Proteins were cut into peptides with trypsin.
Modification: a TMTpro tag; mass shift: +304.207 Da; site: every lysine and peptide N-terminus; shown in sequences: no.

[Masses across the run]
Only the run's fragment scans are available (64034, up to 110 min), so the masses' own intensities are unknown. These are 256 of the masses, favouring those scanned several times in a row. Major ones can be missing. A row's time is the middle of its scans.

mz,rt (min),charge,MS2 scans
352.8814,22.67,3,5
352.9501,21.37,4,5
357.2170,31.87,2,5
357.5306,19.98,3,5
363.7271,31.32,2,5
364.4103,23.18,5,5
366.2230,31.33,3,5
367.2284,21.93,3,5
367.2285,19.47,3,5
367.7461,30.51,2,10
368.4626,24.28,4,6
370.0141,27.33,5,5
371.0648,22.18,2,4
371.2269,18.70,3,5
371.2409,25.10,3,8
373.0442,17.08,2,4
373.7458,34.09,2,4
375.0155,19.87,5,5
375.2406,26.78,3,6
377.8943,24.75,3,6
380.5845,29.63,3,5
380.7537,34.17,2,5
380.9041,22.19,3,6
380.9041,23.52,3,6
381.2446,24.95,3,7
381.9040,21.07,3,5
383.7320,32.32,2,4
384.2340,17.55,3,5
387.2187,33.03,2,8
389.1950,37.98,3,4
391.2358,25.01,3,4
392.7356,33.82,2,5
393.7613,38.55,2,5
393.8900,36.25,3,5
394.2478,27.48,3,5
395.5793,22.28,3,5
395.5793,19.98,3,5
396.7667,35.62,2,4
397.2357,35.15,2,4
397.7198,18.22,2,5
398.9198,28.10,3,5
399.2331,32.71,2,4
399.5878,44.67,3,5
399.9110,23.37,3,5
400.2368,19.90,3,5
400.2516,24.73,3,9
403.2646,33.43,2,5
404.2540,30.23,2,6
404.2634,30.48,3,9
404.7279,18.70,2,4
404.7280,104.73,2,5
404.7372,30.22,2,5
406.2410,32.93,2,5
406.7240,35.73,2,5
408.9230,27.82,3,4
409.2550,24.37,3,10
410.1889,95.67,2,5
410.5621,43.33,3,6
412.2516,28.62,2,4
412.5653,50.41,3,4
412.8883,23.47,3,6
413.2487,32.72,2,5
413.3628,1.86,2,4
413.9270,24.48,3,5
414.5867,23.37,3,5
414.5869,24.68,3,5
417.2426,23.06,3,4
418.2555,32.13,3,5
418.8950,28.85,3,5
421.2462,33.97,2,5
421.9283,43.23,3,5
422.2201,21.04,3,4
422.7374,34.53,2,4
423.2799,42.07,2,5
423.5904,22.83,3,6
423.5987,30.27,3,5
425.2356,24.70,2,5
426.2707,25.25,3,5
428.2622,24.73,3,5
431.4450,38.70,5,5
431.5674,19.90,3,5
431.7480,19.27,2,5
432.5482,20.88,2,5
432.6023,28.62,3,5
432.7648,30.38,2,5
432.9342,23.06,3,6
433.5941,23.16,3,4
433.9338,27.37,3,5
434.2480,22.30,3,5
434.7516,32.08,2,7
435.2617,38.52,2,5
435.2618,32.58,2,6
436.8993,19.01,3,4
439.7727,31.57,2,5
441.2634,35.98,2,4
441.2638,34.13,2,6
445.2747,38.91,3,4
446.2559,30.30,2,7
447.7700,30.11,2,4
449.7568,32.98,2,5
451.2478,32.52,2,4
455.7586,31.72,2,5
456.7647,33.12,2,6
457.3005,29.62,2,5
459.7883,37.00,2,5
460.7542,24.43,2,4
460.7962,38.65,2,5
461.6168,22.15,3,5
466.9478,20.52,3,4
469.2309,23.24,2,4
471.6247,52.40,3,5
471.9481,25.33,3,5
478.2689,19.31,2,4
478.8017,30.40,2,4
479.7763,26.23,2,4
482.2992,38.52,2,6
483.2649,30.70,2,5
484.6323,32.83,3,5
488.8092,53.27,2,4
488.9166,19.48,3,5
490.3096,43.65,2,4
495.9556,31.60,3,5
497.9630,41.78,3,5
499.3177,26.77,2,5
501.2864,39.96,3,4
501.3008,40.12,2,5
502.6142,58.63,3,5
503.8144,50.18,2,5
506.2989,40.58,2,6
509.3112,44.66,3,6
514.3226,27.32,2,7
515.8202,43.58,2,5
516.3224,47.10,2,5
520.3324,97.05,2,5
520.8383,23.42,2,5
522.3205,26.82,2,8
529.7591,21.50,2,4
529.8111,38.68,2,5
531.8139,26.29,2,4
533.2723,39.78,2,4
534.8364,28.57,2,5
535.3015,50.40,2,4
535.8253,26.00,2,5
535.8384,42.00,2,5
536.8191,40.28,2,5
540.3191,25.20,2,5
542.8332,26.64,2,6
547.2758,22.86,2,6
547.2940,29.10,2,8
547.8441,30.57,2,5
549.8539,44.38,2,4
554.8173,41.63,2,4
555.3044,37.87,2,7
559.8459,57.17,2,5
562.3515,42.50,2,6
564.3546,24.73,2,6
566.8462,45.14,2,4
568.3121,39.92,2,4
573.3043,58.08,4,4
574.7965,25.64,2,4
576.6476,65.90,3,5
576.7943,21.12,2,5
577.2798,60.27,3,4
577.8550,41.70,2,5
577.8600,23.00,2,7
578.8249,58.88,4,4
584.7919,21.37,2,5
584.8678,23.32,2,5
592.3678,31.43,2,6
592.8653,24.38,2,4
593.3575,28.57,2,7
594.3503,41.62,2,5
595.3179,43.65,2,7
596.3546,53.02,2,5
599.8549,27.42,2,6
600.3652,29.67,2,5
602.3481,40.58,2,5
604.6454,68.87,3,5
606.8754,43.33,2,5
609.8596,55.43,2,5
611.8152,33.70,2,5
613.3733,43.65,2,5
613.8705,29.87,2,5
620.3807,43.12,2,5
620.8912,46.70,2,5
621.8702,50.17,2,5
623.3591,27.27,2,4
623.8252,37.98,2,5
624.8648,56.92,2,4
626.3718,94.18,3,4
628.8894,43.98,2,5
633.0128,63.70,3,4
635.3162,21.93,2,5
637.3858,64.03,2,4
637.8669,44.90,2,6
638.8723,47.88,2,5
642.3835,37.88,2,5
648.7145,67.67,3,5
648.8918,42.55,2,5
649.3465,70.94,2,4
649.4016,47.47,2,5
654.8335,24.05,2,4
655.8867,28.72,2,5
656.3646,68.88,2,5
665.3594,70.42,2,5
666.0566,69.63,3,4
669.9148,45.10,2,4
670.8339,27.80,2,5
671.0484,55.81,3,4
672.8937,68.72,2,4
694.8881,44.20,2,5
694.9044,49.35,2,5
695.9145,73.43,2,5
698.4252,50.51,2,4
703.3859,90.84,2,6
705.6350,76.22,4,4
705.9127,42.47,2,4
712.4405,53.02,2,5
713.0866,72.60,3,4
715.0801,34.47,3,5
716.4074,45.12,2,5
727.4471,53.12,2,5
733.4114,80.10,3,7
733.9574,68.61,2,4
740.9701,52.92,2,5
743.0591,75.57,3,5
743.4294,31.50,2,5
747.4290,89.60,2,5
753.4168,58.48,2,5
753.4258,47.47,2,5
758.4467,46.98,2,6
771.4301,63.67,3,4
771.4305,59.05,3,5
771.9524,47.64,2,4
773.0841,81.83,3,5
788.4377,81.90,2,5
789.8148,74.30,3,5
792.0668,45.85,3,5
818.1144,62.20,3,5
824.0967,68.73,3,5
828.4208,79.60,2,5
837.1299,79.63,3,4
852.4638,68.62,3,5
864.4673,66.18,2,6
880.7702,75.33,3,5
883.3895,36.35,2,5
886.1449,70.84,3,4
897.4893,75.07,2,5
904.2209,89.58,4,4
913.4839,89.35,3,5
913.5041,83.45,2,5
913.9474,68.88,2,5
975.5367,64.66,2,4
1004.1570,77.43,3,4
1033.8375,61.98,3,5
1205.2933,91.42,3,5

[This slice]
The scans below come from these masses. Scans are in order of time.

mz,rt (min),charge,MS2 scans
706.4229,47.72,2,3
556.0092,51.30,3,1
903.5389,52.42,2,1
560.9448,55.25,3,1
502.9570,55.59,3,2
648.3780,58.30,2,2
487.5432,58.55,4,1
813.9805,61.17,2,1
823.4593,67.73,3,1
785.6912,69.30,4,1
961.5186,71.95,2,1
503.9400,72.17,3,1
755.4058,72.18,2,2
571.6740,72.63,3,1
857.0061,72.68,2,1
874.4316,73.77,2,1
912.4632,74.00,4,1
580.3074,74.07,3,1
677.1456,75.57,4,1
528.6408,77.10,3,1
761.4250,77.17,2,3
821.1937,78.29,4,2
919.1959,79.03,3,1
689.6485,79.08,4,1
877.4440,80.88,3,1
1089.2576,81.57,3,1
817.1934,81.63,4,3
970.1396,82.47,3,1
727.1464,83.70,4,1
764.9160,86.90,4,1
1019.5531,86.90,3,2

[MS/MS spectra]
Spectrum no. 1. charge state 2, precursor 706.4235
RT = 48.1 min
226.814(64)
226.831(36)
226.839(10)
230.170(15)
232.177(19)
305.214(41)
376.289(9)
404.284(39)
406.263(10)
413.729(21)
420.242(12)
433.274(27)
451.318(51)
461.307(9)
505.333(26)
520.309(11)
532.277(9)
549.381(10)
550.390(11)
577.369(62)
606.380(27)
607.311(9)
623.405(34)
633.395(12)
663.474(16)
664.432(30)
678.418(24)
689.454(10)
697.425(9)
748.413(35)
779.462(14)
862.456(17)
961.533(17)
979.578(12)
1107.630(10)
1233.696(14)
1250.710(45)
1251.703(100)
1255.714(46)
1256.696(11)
Peaks accounted for:
ion	m/z
y1	451.32
intact tag	305.21
b4	748.41
y3	664.43
b1	433.27
b6	961.53
b5	862.46
y4	779.46
y6	979.58
b3	633.40
y2	550.39
b2	520.31
precursor-H2O++	697.43
Likeliest peptide: QSLDNVK 0.99

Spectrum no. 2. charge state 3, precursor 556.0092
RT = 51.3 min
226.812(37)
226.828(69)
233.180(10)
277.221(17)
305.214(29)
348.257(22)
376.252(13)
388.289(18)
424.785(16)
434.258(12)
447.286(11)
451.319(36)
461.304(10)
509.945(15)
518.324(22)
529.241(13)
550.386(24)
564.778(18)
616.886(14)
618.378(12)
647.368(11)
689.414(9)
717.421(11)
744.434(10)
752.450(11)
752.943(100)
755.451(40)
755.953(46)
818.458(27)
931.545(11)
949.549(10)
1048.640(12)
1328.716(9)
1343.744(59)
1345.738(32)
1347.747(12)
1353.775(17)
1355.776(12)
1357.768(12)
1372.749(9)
Peaks accounted for:
ion	m/z
intact tag	305.21
b5	818.46
y4++	424.79
y8++	616.89
y6	1048.64
b1	434.26
b3	618.38
b6	931.55
b4	689.41
Likeliest peptide: EAIAEIQKR 0.70

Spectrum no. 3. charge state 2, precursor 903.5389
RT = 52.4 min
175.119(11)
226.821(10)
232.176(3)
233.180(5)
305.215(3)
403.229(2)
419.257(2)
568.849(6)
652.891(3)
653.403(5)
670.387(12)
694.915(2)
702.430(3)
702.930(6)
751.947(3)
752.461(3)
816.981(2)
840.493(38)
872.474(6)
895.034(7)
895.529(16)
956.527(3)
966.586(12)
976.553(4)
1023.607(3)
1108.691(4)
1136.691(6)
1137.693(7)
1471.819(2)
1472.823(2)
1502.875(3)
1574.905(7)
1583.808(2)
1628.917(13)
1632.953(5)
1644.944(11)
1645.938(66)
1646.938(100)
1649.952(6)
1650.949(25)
Peaks accounted for:
ion	m/z
y8	840.49
y6	670.39
b3	966.59
y1	175.12
b5 M+1	1137.69
precursor-NH3++	895.03
b5++	568.85
b5	1136.69
a5	1108.69
b8++	702.43
b4	1023.61
intact tag	305.22
b7++	652.89
y3	403.23
b1	419.26
Likeliest peptide: NKDGIPAVVER 0.99

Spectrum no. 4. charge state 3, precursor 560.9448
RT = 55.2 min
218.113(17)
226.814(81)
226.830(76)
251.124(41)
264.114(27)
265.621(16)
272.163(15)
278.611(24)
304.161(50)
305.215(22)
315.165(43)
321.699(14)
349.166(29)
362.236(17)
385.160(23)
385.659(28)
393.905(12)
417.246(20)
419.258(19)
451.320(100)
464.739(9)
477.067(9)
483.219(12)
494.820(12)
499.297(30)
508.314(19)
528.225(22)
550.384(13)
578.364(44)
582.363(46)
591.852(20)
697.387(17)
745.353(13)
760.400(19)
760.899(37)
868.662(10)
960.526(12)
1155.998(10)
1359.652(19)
Peaks accounted for: no assignments
Likeliest peptide: none found

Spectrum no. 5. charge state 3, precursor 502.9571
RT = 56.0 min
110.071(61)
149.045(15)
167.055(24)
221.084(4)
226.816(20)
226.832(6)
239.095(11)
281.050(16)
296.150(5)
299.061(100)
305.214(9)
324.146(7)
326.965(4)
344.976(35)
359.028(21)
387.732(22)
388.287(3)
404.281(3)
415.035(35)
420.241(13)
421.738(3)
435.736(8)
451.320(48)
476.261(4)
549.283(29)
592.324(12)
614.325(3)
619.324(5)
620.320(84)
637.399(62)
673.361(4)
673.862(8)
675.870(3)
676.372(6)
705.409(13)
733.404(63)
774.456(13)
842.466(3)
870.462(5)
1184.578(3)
Peaks accounted for:
ion	m/z
b3	620.32
b4	733.40
y2	637.40
immonium H	110.07
y1	451.32
b2	549.28
y3++	387.73
a4	705.41
b1	420.24
y3	774.46
a3	592.32
intact tag	305.21
b5++	435.74
internal HW	324.15
b5	870.46
internal HW-CO	296.15
a5	842.47
Likeliest peptide: DEAIHWK 0.99

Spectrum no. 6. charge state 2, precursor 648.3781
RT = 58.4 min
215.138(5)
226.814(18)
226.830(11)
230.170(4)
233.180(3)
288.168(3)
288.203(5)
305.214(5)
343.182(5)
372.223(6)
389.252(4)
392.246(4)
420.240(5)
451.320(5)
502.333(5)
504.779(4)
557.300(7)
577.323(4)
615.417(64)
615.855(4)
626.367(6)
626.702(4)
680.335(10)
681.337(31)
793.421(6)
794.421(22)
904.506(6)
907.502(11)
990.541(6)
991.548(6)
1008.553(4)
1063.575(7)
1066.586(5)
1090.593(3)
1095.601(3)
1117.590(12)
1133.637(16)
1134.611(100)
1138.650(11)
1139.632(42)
Peaks accounted for:
ion	m/z
y5	615.42
b4	681.34
b5	794.42
b6	907.50
y3-NH3	372.22
b7-H2O M+1	991.55
y8	904.51
b7-H2O	990.54
y4	502.33
y2	288.20
intact tag	305.21
b7	1008.55
y3	389.25
b1	392.25
Likeliest peptide: SSSDLITIR 0.99

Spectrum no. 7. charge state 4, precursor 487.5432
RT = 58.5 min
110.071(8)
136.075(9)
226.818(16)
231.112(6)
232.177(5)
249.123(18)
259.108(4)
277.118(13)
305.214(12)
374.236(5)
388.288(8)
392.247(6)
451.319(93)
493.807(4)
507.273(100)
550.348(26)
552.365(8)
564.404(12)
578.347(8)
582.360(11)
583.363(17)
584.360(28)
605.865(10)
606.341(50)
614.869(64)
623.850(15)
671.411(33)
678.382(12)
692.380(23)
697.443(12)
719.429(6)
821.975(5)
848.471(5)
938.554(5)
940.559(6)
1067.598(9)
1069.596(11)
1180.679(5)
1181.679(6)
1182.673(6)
Peaks accounted for:
ion	m/z
b2	507.27
y1	451.32
y7++	614.87
b3	606.34
y8++	671.41
y6++	550.35
b9++	692.38
b8++	623.85
y2	564.40
intact tag	305.21
y7-H2O++	605.87
immonium H	110.07
a3	578.35
b4	719.43
b1	392.25
b5	848.47
y5++	493.81
Likeliest peptide: SDVIEIREHLK 0.99

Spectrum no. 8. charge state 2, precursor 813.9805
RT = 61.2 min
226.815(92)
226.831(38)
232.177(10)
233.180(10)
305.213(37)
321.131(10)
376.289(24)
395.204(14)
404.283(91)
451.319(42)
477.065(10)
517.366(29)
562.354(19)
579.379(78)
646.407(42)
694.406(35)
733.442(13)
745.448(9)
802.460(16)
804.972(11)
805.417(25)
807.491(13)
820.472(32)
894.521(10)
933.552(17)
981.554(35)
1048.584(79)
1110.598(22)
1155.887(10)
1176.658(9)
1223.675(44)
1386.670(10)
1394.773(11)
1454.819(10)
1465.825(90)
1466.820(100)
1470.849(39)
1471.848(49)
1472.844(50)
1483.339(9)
Peaks accounted for:
ion	m/z
b1	404.28
b7	1048.58
y2	579.38
y8	1223.68
y1	451.32
b3	646.41
intact tag	305.21
y3	694.41
y6	981.55
b5	820.47
b2	517.37
a1	376.29
y7	1110.60
y2-NH3	562.35
b6	933.55
b5-H2O	802.46
b4	733.44
y4	807.49
precursor-H2O++	804.97
y5	894.52
Likeliest peptide: VLESSIDQK 0.99

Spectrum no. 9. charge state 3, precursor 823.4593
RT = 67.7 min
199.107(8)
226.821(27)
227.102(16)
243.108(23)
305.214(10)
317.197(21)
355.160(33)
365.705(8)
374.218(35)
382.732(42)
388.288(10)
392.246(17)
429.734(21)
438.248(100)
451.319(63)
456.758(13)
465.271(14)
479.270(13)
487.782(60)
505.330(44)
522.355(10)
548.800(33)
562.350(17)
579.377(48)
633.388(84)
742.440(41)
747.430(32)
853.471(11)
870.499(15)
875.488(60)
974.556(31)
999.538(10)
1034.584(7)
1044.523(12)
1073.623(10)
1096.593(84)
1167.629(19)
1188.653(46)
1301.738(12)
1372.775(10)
Peaks accounted for:
ion	m/z
b3	633.39
y6	1096.59
y1	451.32
b5	875.49
y2	579.38
b8	1188.65
b2	505.33
y3	742.44
internal PEQ	355.16
y6++	548.80
b4	747.43
b6	974.56
internal QN	243.11
y7	1167.63
y2-NH3	562.35
b1	392.25
internal PE	227.10
y4	870.50
b9	1301.74
y4-NH3	853.47
intact tag	305.21
b10	1372.78
y5	999.54
b7	1073.62
internal PE-CO	199.11
Likeliest peptide: SLQNQVVDIAPEQYQK 0.99

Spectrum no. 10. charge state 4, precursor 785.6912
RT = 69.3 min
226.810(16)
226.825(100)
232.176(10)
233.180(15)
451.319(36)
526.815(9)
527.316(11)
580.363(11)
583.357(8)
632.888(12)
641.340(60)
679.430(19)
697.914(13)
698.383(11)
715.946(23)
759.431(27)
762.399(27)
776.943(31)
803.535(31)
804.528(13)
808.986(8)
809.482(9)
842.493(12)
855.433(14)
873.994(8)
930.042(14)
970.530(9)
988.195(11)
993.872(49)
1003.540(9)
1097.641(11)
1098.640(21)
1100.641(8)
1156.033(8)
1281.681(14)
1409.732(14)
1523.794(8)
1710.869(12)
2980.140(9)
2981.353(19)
Peaks accounted for:
ion	m/z
b9++	641.34
y1	451.32
b11++	762.40
y7++	715.95
y3	679.43
b13++	855.43
b9	1281.68
y11++	930.04
y4	842.49
y2	580.36
y9++ M+1	809.48
b11	1523.79
y9++	808.99
Likeliest peptide: LRGETASFDIEAN[Deamidated]GKVYVEK 0.90

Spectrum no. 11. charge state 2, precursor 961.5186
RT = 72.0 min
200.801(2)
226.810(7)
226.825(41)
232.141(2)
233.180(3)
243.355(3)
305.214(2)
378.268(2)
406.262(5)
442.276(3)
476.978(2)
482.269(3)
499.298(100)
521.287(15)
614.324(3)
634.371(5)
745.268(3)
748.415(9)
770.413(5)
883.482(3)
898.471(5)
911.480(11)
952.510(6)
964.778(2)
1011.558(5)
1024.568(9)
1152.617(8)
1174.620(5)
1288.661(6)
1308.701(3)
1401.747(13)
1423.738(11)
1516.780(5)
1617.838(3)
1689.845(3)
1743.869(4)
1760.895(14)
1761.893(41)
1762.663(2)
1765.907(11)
Peaks accounted for:
ion	m/z
y5	499.30
b2	521.29
y13	1401.75
b5	911.48
b10	1423.74
b4	748.42
b6	1024.57
b7	1152.62
y12	1288.66
precursor-H2O++	952.51
y9	898.47
y8	770.41
b3	634.37
b1	406.26
y14	1516.78
y10	1011.56
y11	1174.62
y6	614.32
b9	1308.70
y4	442.28
a5	883.48
y5-NH3	482.27
intact tag	305.21
y2	232.14
a1	378.27
Likeliest peptide: TDLNYLQGVDGPIGR 0.99

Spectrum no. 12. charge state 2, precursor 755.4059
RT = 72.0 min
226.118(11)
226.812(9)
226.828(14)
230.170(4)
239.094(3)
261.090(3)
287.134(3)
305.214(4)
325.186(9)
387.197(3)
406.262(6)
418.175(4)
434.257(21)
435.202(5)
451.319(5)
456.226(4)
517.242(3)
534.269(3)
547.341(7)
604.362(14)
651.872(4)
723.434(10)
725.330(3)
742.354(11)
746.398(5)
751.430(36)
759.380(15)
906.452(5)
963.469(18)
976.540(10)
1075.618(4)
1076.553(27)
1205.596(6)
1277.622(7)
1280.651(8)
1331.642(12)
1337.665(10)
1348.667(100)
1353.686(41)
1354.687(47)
Peaks accounted for:
ion	m/z
b4	751.43
y9	1076.55
b1	434.26
y8	963.47
y6	759.38
b3	604.36
y6-NH3	742.35
b6	976.54
a4	723.43
internal PQV	325.19
b2	547.34
a1	406.26
y7	906.45
y3	435.20
precursor-H2O++	746.40
intact tag	305.21
b7	1075.62
y3-NH3	418.18
internal PQVM	456.23
y2-NH3	287.13
y4-NH3	517.24
y4	534.27
Likeliest peptide: EIGFPQVMER 0.99

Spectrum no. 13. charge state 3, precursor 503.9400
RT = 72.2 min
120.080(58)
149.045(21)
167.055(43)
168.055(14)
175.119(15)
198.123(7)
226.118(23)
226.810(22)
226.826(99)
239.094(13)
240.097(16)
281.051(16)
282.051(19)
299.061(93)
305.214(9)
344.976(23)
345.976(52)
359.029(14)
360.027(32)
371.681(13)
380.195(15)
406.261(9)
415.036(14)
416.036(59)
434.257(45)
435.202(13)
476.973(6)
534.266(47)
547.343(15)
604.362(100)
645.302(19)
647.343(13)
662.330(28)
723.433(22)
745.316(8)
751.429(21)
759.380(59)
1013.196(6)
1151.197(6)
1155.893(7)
Same neutral mass as scan 12, at another charge and at about the same time. Shared peaks include that scan's b1, b2, b3, b4, y3, y4 and y6.
Peaks accounted for:
ion	m/z
b3	604.36
y6	759.38
immonium F	120.08
y4	534.27
b1	434.26
y5	662.33
internal PQ	226.12
a4	723.43
b4	751.43
y5-NH3	645.30
y1	175.12
b2	547.34
y6++	380.20
y3	435.20
y6-NH3++	371.68
a1	406.26
intact tag	305.21
internal PQ-CO	198.12
Likeliest peptide: EIGFPQVMER 0.99

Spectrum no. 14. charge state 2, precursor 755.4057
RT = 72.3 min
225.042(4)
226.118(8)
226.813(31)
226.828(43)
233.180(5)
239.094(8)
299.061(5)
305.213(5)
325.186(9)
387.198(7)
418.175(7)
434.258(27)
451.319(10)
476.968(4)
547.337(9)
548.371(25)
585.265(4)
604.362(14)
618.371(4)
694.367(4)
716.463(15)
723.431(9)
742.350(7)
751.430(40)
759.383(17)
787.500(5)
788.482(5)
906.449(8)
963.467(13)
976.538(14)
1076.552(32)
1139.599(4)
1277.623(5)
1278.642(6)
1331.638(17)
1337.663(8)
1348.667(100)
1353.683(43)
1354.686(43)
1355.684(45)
Same precursor as scan 12 and at about the same time. The peaks in common include that scan's b2, b3, b4, b6, y6, y7, y8 and y9.
Peaks accounted for:
ion	m/z
b4	751.43
y9	1076.55
b1	434.26
y6	759.38
b3	604.36
b6	976.54
y8	963.47
internal PQV	325.19
a4	723.43
b2	547.34
y7	906.45
y6-NH3	742.35
y3-NH3	418.18
intact tag	305.21
internal PQVME	585.27
Likeliest peptide: EIGFPQVMER 0.99

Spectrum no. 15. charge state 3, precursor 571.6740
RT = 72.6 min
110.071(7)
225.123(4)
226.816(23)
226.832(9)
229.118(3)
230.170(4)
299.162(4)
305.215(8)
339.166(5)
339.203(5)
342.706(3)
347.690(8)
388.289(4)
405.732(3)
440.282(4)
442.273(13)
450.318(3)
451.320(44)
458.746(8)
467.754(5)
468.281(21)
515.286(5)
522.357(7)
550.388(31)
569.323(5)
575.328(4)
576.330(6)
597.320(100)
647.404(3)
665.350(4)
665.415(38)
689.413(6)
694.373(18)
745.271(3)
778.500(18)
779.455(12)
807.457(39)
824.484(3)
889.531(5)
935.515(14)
Peaks accounted for:
ion	m/z
b2	597.32
y1	451.32
b4	807.46
y3	665.42
y2	550.39
b1	468.28
b3	694.37
y4	778.50
b5	935.52
intact tag	305.22
y5-NH3	889.53
internal PIQ	339.20
a2	569.32
a1	440.28
internal ID	229.12
y3-H2O	647.40
Likeliest peptide: YEPIQIDVK 0.99

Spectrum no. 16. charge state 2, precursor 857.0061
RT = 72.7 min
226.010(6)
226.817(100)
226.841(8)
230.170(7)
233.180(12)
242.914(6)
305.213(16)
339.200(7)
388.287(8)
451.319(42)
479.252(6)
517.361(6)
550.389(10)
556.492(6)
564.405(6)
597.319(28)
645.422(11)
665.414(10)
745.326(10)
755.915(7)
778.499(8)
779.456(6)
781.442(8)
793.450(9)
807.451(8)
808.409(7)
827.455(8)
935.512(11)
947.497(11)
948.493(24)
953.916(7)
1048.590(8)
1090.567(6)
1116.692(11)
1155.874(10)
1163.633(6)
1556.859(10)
Same neutral mass as scan 15, in a different charge state and at about the same time. The peaks in common include scan 15's b2, b4, b5, y1, y2, y3 and y4.
Peaks accounted for:
ion	m/z
y1	451.32
b2	597.32
intact tag	305.21
y7	1116.69
b5	935.51
y3	665.41
y2	550.39
y4	778.50
b6	1048.59
b4	807.45
internal PIQ	339.20
a4	779.46
b7	1163.63
Likeliest peptide: YEPIQIDVK 0.99

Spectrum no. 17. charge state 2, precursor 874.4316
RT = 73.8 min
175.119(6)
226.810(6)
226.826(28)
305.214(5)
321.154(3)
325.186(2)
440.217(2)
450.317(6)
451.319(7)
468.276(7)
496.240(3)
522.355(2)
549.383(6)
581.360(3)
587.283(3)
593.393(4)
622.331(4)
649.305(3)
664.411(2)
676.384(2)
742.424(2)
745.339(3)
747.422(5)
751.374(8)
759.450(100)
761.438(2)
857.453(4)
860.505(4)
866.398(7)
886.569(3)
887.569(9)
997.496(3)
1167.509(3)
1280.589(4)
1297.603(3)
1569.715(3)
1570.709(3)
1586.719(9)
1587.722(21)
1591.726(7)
Peaks accounted for:
ion	m/z
y6	751.37
y7	866.40
b1	468.28
y1	175.12
intact tag	305.21
y10	1280.59
y5	622.33
y9	1167.51
b2	581.36
b8	1297.60
b5	997.50
y2-NH3	321.15
Likeliest peptide: YLWDDENGIYR 0.99
Probable co-eluting peptide: EELAIPPQIK, charge 2, m/z 873.54; its peaks: y1 451.32, b3 676.38, b4 747.42, b5 860.51, y5 886.57

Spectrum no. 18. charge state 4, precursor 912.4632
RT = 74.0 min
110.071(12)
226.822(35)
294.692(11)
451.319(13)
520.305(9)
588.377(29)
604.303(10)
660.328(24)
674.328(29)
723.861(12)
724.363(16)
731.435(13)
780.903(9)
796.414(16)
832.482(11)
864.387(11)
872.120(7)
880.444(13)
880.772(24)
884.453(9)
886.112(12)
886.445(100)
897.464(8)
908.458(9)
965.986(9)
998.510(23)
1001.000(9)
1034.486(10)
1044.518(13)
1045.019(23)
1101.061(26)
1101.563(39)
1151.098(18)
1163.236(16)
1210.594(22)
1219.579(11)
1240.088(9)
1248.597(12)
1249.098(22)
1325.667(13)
Peaks accounted for:
ion	m/z
y18++ M+1	1101.56
b9++	674.33
y18++	1101.06
y17++ M+1	1045.02
b6	998.51
b8	1210.59
b4	796.41
b10++ M+1	724.36
b5-NH3	880.44
y17++	1044.52
b10++	723.86
immonium H	110.07
y12	1219.58
y8	864.39
y6	604.30
y10	1034.49
y16++	1001.00
b2	520.31
b5	897.46
Likeliest peptide: NTFETTPDHVLSAYKDNAAVMEGSEVGR 0.90

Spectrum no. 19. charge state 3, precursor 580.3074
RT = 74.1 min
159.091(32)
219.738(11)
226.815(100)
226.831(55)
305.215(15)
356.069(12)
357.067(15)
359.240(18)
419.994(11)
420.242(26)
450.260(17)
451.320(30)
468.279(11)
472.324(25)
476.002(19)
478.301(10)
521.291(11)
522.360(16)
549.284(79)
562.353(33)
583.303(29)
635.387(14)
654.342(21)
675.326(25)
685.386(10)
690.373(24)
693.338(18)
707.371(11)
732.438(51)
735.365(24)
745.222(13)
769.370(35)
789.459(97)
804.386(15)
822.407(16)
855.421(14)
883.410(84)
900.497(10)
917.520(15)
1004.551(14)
Peaks accounted for:
ion	m/z
y7	789.46
b2	549.28
y6	732.44
immonium W	159.09
b1	420.24
y4	472.32
b3	735.37
y3	359.24
b4-H2O	804.39
y8	917.52
intact tag	305.22
y5	635.39
y9	1004.55
a2	521.29
a3	707.37
y8-NH3	900.50
Likeliest peptide: DEWSQGPYLALR 0.99

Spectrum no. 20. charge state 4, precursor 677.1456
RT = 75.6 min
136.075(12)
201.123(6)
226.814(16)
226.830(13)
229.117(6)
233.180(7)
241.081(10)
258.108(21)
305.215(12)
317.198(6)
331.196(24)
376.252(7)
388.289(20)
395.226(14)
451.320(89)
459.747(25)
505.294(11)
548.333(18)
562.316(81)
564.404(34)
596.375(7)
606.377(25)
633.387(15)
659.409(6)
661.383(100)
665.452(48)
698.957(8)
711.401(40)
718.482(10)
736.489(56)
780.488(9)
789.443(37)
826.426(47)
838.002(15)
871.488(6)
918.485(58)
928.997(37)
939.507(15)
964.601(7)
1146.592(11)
Peaks accounted for:
ion	m/z
b4	661.38
y1	451.32
b3	562.32
b6	918.49
y4	736.49
y3	665.45
internal DYKD	826.43
internal DYK	711.40
b5	789.44
b11++	929.00
y2	564.40
internal QE	258.11
internal KD	548.33
y9++	838.00
a4	633.39
intact tag	305.22
immonium Y	136.08
b2	505.29
b8	1146.59
y4-H2O	718.48
y8++	780.49
y7++	698.96
internal YK	596.38
y6	964.60
b1	376.25
internal ID	229.12
internal ID-CO	201.12
b10++	871.49
Likeliest peptide: AEGVQEIDYKDIATLK 0.99

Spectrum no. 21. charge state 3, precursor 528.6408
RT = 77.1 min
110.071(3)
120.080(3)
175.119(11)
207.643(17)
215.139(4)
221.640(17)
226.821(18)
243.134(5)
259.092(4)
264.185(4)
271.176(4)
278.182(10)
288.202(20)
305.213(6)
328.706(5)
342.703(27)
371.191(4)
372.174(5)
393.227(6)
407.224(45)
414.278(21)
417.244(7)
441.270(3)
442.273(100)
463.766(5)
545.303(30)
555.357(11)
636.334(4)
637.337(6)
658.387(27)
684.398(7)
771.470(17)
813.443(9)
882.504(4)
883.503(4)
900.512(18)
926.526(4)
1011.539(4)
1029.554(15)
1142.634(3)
Peaks accounted for:
ion	m/z
b1	442.27
b4++	407.22
y4	545.30
b3++	342.70
y5	658.39
a1	414.28
y2	288.20
y7	900.51
b1++	221.64
y6	771.47
y8	1029.55
y1	175.12
b2	555.36
b2++	278.18
b4	813.44
y3	417.24
b3	684.40
intact tag	305.21
internal IE	243.13
b5++	463.77
internal IEE	372.17
internal EE	259.09
internal IQE	371.19
y2-NH3	271.18
y7-H2O M+1	883.50
internal IE-CO	215.14
y7-H2O	882.50
y8-H2O	1011.54
b5	926.53
y9	1142.63
immonium H	110.07
Likeliest peptide: HIEELIQELR 0.99

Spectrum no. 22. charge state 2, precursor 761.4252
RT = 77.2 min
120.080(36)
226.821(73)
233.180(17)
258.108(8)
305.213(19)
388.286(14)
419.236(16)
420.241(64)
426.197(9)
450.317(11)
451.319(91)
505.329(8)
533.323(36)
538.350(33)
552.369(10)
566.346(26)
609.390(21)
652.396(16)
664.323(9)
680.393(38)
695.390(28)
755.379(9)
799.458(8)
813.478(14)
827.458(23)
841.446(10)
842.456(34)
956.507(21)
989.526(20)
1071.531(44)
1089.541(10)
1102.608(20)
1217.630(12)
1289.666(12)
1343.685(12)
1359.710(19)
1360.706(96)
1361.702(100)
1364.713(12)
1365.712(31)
Peaks accounted for:
ion	m/z
y1	451.32
b1	420.24
b6	1071.53
b3	680.39
b2	533.32
immonium F	120.08
y4	842.46
y3	695.39
y2	566.35
b4	827.46
b5	956.51
y6	1102.61
y5	989.53
intact tag	305.21
a3	652.40
a2	505.33
Likeliest peptide: DLFFEDK 0.99

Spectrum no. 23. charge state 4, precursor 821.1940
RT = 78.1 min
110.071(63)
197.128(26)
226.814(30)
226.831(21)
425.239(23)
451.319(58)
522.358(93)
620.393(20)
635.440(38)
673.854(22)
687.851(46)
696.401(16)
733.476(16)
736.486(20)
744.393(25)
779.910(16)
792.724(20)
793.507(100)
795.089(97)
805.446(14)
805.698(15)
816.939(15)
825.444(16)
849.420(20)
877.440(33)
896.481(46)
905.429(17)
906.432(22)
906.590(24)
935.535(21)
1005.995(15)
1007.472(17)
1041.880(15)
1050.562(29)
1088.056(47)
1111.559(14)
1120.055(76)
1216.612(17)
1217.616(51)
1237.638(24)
Peaks accounted for:
ion	m/z
y5	793.51
y2	522.36
b18++	1120.06
immonium H	110.07
y1	451.32
y3	635.44
b7	1050.56
y6	906.59
b6	935.54
b3	620.39
y4	736.49
b19+++	792.72
b21+++	849.42
b4	733.48
b16++	1006.00
precursor-NH3++++	816.94
Likeliest peptide: TLTISDN[Deamidated]GVGM[Oxidation]TRDEVIDHLGTIAK 0.98

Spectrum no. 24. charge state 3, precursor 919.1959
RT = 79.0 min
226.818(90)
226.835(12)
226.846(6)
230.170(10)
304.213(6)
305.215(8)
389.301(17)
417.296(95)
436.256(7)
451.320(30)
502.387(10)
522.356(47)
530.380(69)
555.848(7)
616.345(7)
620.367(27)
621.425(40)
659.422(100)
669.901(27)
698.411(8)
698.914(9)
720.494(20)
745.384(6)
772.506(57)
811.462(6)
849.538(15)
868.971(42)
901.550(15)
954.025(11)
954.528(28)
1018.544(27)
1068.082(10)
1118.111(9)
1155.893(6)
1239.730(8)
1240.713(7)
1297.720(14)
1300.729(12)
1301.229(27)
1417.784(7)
Peaks accounted for:
ion	m/z
y2	522.36
b10++	868.97
y3	621.43
y1	451.32
b5++	620.37
b6++	669.90
b13++	1018.54
y4	720.49
y5	849.54
b12++	954.03
b14++	1068.08
b7++ M+1	698.91
intact tag	305.22
b5	1239.73
b7++	698.41
b1	436.26
y11	1417.78
b4++	555.85
b9++	811.46
Likeliest peptide: MLKEEVGPEDVAEVVAK 0.99

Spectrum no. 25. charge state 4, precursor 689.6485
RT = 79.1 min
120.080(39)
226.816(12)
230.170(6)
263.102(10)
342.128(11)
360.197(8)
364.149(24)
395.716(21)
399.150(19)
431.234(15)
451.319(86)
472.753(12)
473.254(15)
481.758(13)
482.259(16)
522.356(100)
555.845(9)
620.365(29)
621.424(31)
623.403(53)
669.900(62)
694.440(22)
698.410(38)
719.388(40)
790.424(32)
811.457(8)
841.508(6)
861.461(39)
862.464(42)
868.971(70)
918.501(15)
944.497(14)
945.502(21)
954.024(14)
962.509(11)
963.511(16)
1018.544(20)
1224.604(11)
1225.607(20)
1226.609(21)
Same neutral mass as scan 24, at another charge and at about the same time. Shared peaks include scan 24's b7++, b9++, b10++, b12++, b13++, y1, y2 and y3.
Peaks accounted for:
ion	m/z
y2	522.36
y1	451.32
b10++	868.97
b6++	669.90
b7++	698.41
y3	621.42
b5++	620.37
b12-NH3++	945.50
b13++	1018.54
internal GPED	399.15
b11++	918.50
b12++	954.02
internal PED	342.13
b4++	555.85
b9++	811.46
Likeliest peptide: MLKEEVGPEDVAEVVAK 0.99
Probable co-eluting peptide: EGIDAATFDFATAK, charge 3, m/z 689.04; its peaks: y3 623.40, y4 694.44, b4 719.39, b5 790.42, y5 841.51, b6 861.46, b7 962.51, b9 1224.60

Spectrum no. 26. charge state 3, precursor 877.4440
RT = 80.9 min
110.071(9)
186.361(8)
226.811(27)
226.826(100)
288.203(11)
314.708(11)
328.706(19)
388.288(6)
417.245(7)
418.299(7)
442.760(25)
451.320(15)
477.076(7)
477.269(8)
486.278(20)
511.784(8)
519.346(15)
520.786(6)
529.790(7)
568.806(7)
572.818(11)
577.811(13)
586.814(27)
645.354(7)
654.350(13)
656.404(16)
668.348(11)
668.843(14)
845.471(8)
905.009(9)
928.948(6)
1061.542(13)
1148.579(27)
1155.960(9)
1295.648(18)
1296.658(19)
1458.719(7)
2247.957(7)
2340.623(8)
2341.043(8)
Peaks accounted for:
ion	m/z
b8++	586.81
y10	1148.58
b5++	442.76
b6++	486.28
y11 M+1	1296.66
b3++	328.71
y11	1295.65
b3	656.40
b2	519.35
b8-H2O++	577.81
y9	1061.54
b9++	668.35
y2	288.20
immonium H	110.07
y7	845.47
b6-H2O++	477.27
y3	417.25
y5	645.35
b7++	529.79
y12	1458.72
b1	418.30
b7-H2O++	520.79
Likeliest peptide: ITHIDSSNYFSSESLVEELR 0.99

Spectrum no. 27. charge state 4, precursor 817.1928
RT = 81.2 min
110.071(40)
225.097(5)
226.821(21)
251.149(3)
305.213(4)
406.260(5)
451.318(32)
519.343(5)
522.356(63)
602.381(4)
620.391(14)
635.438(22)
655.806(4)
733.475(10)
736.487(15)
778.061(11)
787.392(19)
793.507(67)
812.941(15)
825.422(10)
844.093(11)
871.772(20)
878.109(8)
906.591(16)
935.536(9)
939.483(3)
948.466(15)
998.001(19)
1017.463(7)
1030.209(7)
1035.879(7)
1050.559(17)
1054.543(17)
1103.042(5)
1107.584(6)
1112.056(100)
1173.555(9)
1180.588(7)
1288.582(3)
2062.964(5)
Against scan 23, this peptide measures about 16.00 Da lighter. The peaks in common include that scan's b6, b7, y1, y2, y3, y4, y5 and y6. Moved by the same mass, divided by the ion's charge: scan 23's b16++ to 998.00, b18++ to 1112.06, b19+++ to 787.39, b21+++ to 844.09.
Peaks accounted for:
ion	m/z
b18++	1112.06
y5	793.51
y2	522.36
immonium H	110.07
y1	451.32
y3	635.44
b16++	998.00
b19+++	787.39
b17++	1054.54
b7	1050.56
y6	906.59
y4	736.49
precursor-NH3++++	812.94
b15++	948.47
b3	620.39
b21+++	844.09
b4	733.48
b6	935.54
b19++	1180.59
b8	1107.58
b2	519.34
b18-H2O++	1103.04
b1	406.26
intact tag	305.21
b3-H2O	602.38
internal HL	251.15
Likeliest peptide: TLTISDN[Deamidated]GVGMTRDEVIDHLGTIAK 0.99

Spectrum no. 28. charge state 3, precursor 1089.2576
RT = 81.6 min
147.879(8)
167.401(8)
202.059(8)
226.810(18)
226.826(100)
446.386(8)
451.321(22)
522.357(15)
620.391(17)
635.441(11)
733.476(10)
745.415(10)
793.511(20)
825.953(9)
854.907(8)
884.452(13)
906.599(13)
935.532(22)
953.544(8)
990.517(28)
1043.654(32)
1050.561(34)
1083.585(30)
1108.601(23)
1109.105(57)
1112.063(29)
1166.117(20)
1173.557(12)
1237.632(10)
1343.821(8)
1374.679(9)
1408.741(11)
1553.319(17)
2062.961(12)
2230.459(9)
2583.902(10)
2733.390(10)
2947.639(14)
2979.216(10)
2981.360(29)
The same neutral mass as scan 27, in a different charge state and at about the same time. Shared peaks include that scan's b6, b7, b18++, y1, y2, y3, y5 and y6.
Peaks accounted for:
ion	m/z
y18++ M+1	1109.11
b7	1050.56
y7	1043.65
precursor-NH3+++	1083.59
b18++	1112.06
y18++	1108.60
b6	935.53
y1	451.32
y5	793.51
y19++	1166.12
b3	620.39
y2	522.36
y6	906.60
y3	635.44
b4	733.48
Likeliest peptide: TLTISDN[Deamidated]GVGMTRDEVIDHLGTIAK 0.90

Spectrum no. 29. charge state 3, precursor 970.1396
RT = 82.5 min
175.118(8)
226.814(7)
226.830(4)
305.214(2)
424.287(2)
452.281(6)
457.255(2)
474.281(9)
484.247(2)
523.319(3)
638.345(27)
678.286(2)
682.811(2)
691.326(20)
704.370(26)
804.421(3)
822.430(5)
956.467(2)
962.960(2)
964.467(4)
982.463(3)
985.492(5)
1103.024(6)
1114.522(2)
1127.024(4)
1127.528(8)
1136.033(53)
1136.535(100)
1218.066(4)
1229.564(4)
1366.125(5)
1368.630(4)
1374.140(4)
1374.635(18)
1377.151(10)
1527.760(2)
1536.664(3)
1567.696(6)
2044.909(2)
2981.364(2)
Peaks accounted for:
ion	m/z
y19++ M+1	1136.54
y19++	1136.03
b3	638.35
y5	704.37
y10++	691.33
y3	474.28
y19-NH3++	1127.53
y1	175.12
b1	452.28
b17++	1103.02
b5	822.43
b6	985.49
precursor-NH3+++	964.47
y19-H2O++	1127.02
b19++	1218.07
y7	982.46
b2	523.32
b5-H2O	804.42
y12-NH3	1536.66
a1	424.29
y10-NH3++	682.81
intact tag	305.21
b12	1527.76
y3-NH3	457.26
Likeliest peptide: FADPSYLASVGDNREYDTEWLR 0.90

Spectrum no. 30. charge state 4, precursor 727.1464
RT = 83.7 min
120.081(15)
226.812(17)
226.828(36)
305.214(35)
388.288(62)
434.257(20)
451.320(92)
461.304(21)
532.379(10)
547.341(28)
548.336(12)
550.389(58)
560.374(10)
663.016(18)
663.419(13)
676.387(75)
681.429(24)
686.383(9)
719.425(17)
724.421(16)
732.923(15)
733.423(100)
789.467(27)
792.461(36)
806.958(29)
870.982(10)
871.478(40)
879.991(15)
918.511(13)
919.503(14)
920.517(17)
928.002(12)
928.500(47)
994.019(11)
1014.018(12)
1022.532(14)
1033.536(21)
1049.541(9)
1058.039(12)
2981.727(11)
Peaks accounted for:
ion	m/z
y1	451.32
b3	676.39
y2	550.39
y11-H2O++	928.50
y4	792.46
intact tag	305.21
b2	547.34
b4	789.47
y3	681.43
b1	434.26
y6	920.52
b7-NH3++	724.42
immonium F	120.08
b10-NH3++	919.50
y3-H2O	663.42
b5	918.51
b10++	928.00
b9++	870.98
y2-H2O	532.38
Likeliest peptide: EIELENKFENMGAQ[Ammonia-loss]MVK 0.65

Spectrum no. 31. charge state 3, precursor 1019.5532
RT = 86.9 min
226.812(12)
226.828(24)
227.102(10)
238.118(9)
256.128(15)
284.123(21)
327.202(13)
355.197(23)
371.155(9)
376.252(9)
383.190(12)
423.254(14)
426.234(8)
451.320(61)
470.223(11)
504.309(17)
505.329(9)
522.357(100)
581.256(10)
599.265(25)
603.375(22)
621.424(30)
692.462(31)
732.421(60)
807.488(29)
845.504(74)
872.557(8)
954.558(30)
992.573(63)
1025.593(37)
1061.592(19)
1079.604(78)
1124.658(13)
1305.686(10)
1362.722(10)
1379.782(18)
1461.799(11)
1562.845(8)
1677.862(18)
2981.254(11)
Peaks accounted for:
ion	m/z
y2	522.36
b7	1079.60
b5	845.50
b6	992.57
y1	451.32
b4	732.42
y7	1025.59
y4	692.46
y3	621.42
y6	954.56
y5	807.49
internal PEGVTD	599.27
internal PSAV	355.20
b3	603.38
internal PEG	284.12
b7-H2O	1061.59
y11	1379.78
b13	1677.86
b2	504.31
internal PSA	256.13
y8	1124.66
internal PEGV	383.19
b11	1461.80
b10	1362.72
internal PE	227.10
b1	376.25
internal SPEG	371.16
internal PSA-H2O	238.12
y2-NH3	505.33
b12	1562.85
internal PSAVA	426.23
Likeliest peptide: AQVEIFSPEGVTDPSAVAFDAVAK 0.99

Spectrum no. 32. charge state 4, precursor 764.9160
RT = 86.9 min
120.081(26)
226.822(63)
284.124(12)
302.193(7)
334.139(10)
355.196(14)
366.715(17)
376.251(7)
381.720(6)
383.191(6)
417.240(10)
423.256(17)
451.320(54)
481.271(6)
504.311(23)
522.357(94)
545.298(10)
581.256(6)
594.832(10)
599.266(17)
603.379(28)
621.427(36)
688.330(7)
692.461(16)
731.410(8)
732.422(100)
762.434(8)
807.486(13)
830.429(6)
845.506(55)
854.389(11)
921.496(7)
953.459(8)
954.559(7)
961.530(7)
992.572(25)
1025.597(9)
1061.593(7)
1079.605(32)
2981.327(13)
The same neutral mass as scan 31, at another charge and at about the same time. Recurring here: scan 31's b7, y1, y2, y3, y4, y5, y6 and y7.
Peaks accounted for:
ion	m/z
b4	732.42
y2	522.36
b5	845.51
y1	451.32
y3	621.43
b7	1079.61
b3	603.38
immonium F	120.08
b6	992.57
b2	504.31
internal PEGVTD	599.27
y4	692.46
internal PSAV	355.20
y5	807.49
internal PEG	284.12
internal AFD	334.14
y7	1025.60
y6	954.56
b7-H2O	1061.59
b1	376.25
internal PEGV	383.19
Likeliest peptide: AQVEIFSPEGVTDPSAVAFDAVAK 0.99

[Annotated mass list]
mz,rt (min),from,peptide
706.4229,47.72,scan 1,QSLDNVK
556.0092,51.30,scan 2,EAIAEIQKR (uncertain)
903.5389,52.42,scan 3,NKDGIPAVVER
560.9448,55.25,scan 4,not assigned
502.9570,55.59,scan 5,DEAIHWK
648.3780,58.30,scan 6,SSSDLITIR
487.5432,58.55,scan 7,SDVIEIREHLK
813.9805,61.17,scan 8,VLESSIDQK
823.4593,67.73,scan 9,SLQNQVVDIAPEQYQK
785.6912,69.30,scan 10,LRGETASFDIEAN[Deamidated]GKVYVEK
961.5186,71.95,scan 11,TDLNYLQGVDGPIGR
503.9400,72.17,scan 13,EIGFPQVMER
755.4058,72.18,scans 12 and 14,EIGFPQVMER
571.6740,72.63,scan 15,YEPIQIDVK
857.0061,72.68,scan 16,YEPIQIDVK
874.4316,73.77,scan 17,YLWDDENGIYR
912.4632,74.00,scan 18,NTFETTPDHVLSAYKDNAAVMEGSEVGR
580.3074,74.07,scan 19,DEWSQGPYLALR
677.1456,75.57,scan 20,AEGVQEIDYKDIATLK
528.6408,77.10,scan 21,HIEELIQELR
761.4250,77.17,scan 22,DLFFEDK
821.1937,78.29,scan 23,TLTISDN[Deamidated]GVGM[Oxidation]TRDEVIDHLGTIAK
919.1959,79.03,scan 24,MLKEEVGPEDVAEVVAK
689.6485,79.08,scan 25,MLKEEVGPEDVAEVVAK
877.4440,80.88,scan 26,ITHIDSSNYFSSESLVEELR
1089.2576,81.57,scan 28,TLTISDN[Deamidated]GVGMTRDEVIDHLGTIAK
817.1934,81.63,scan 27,TLTISDN[Deamidated]GVGMTRDEVIDHLGTIAK
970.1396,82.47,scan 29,FADPSYLASVGDNREYDTEWLR
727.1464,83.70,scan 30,EIELENKFENMGAQ[Ammonia-loss]MVK (uncertain)
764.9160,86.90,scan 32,AQVEIFSPEGVTDPSAVAFDAVAK
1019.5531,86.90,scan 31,AQVEIFSPEGVTDPSAVAFDAVAK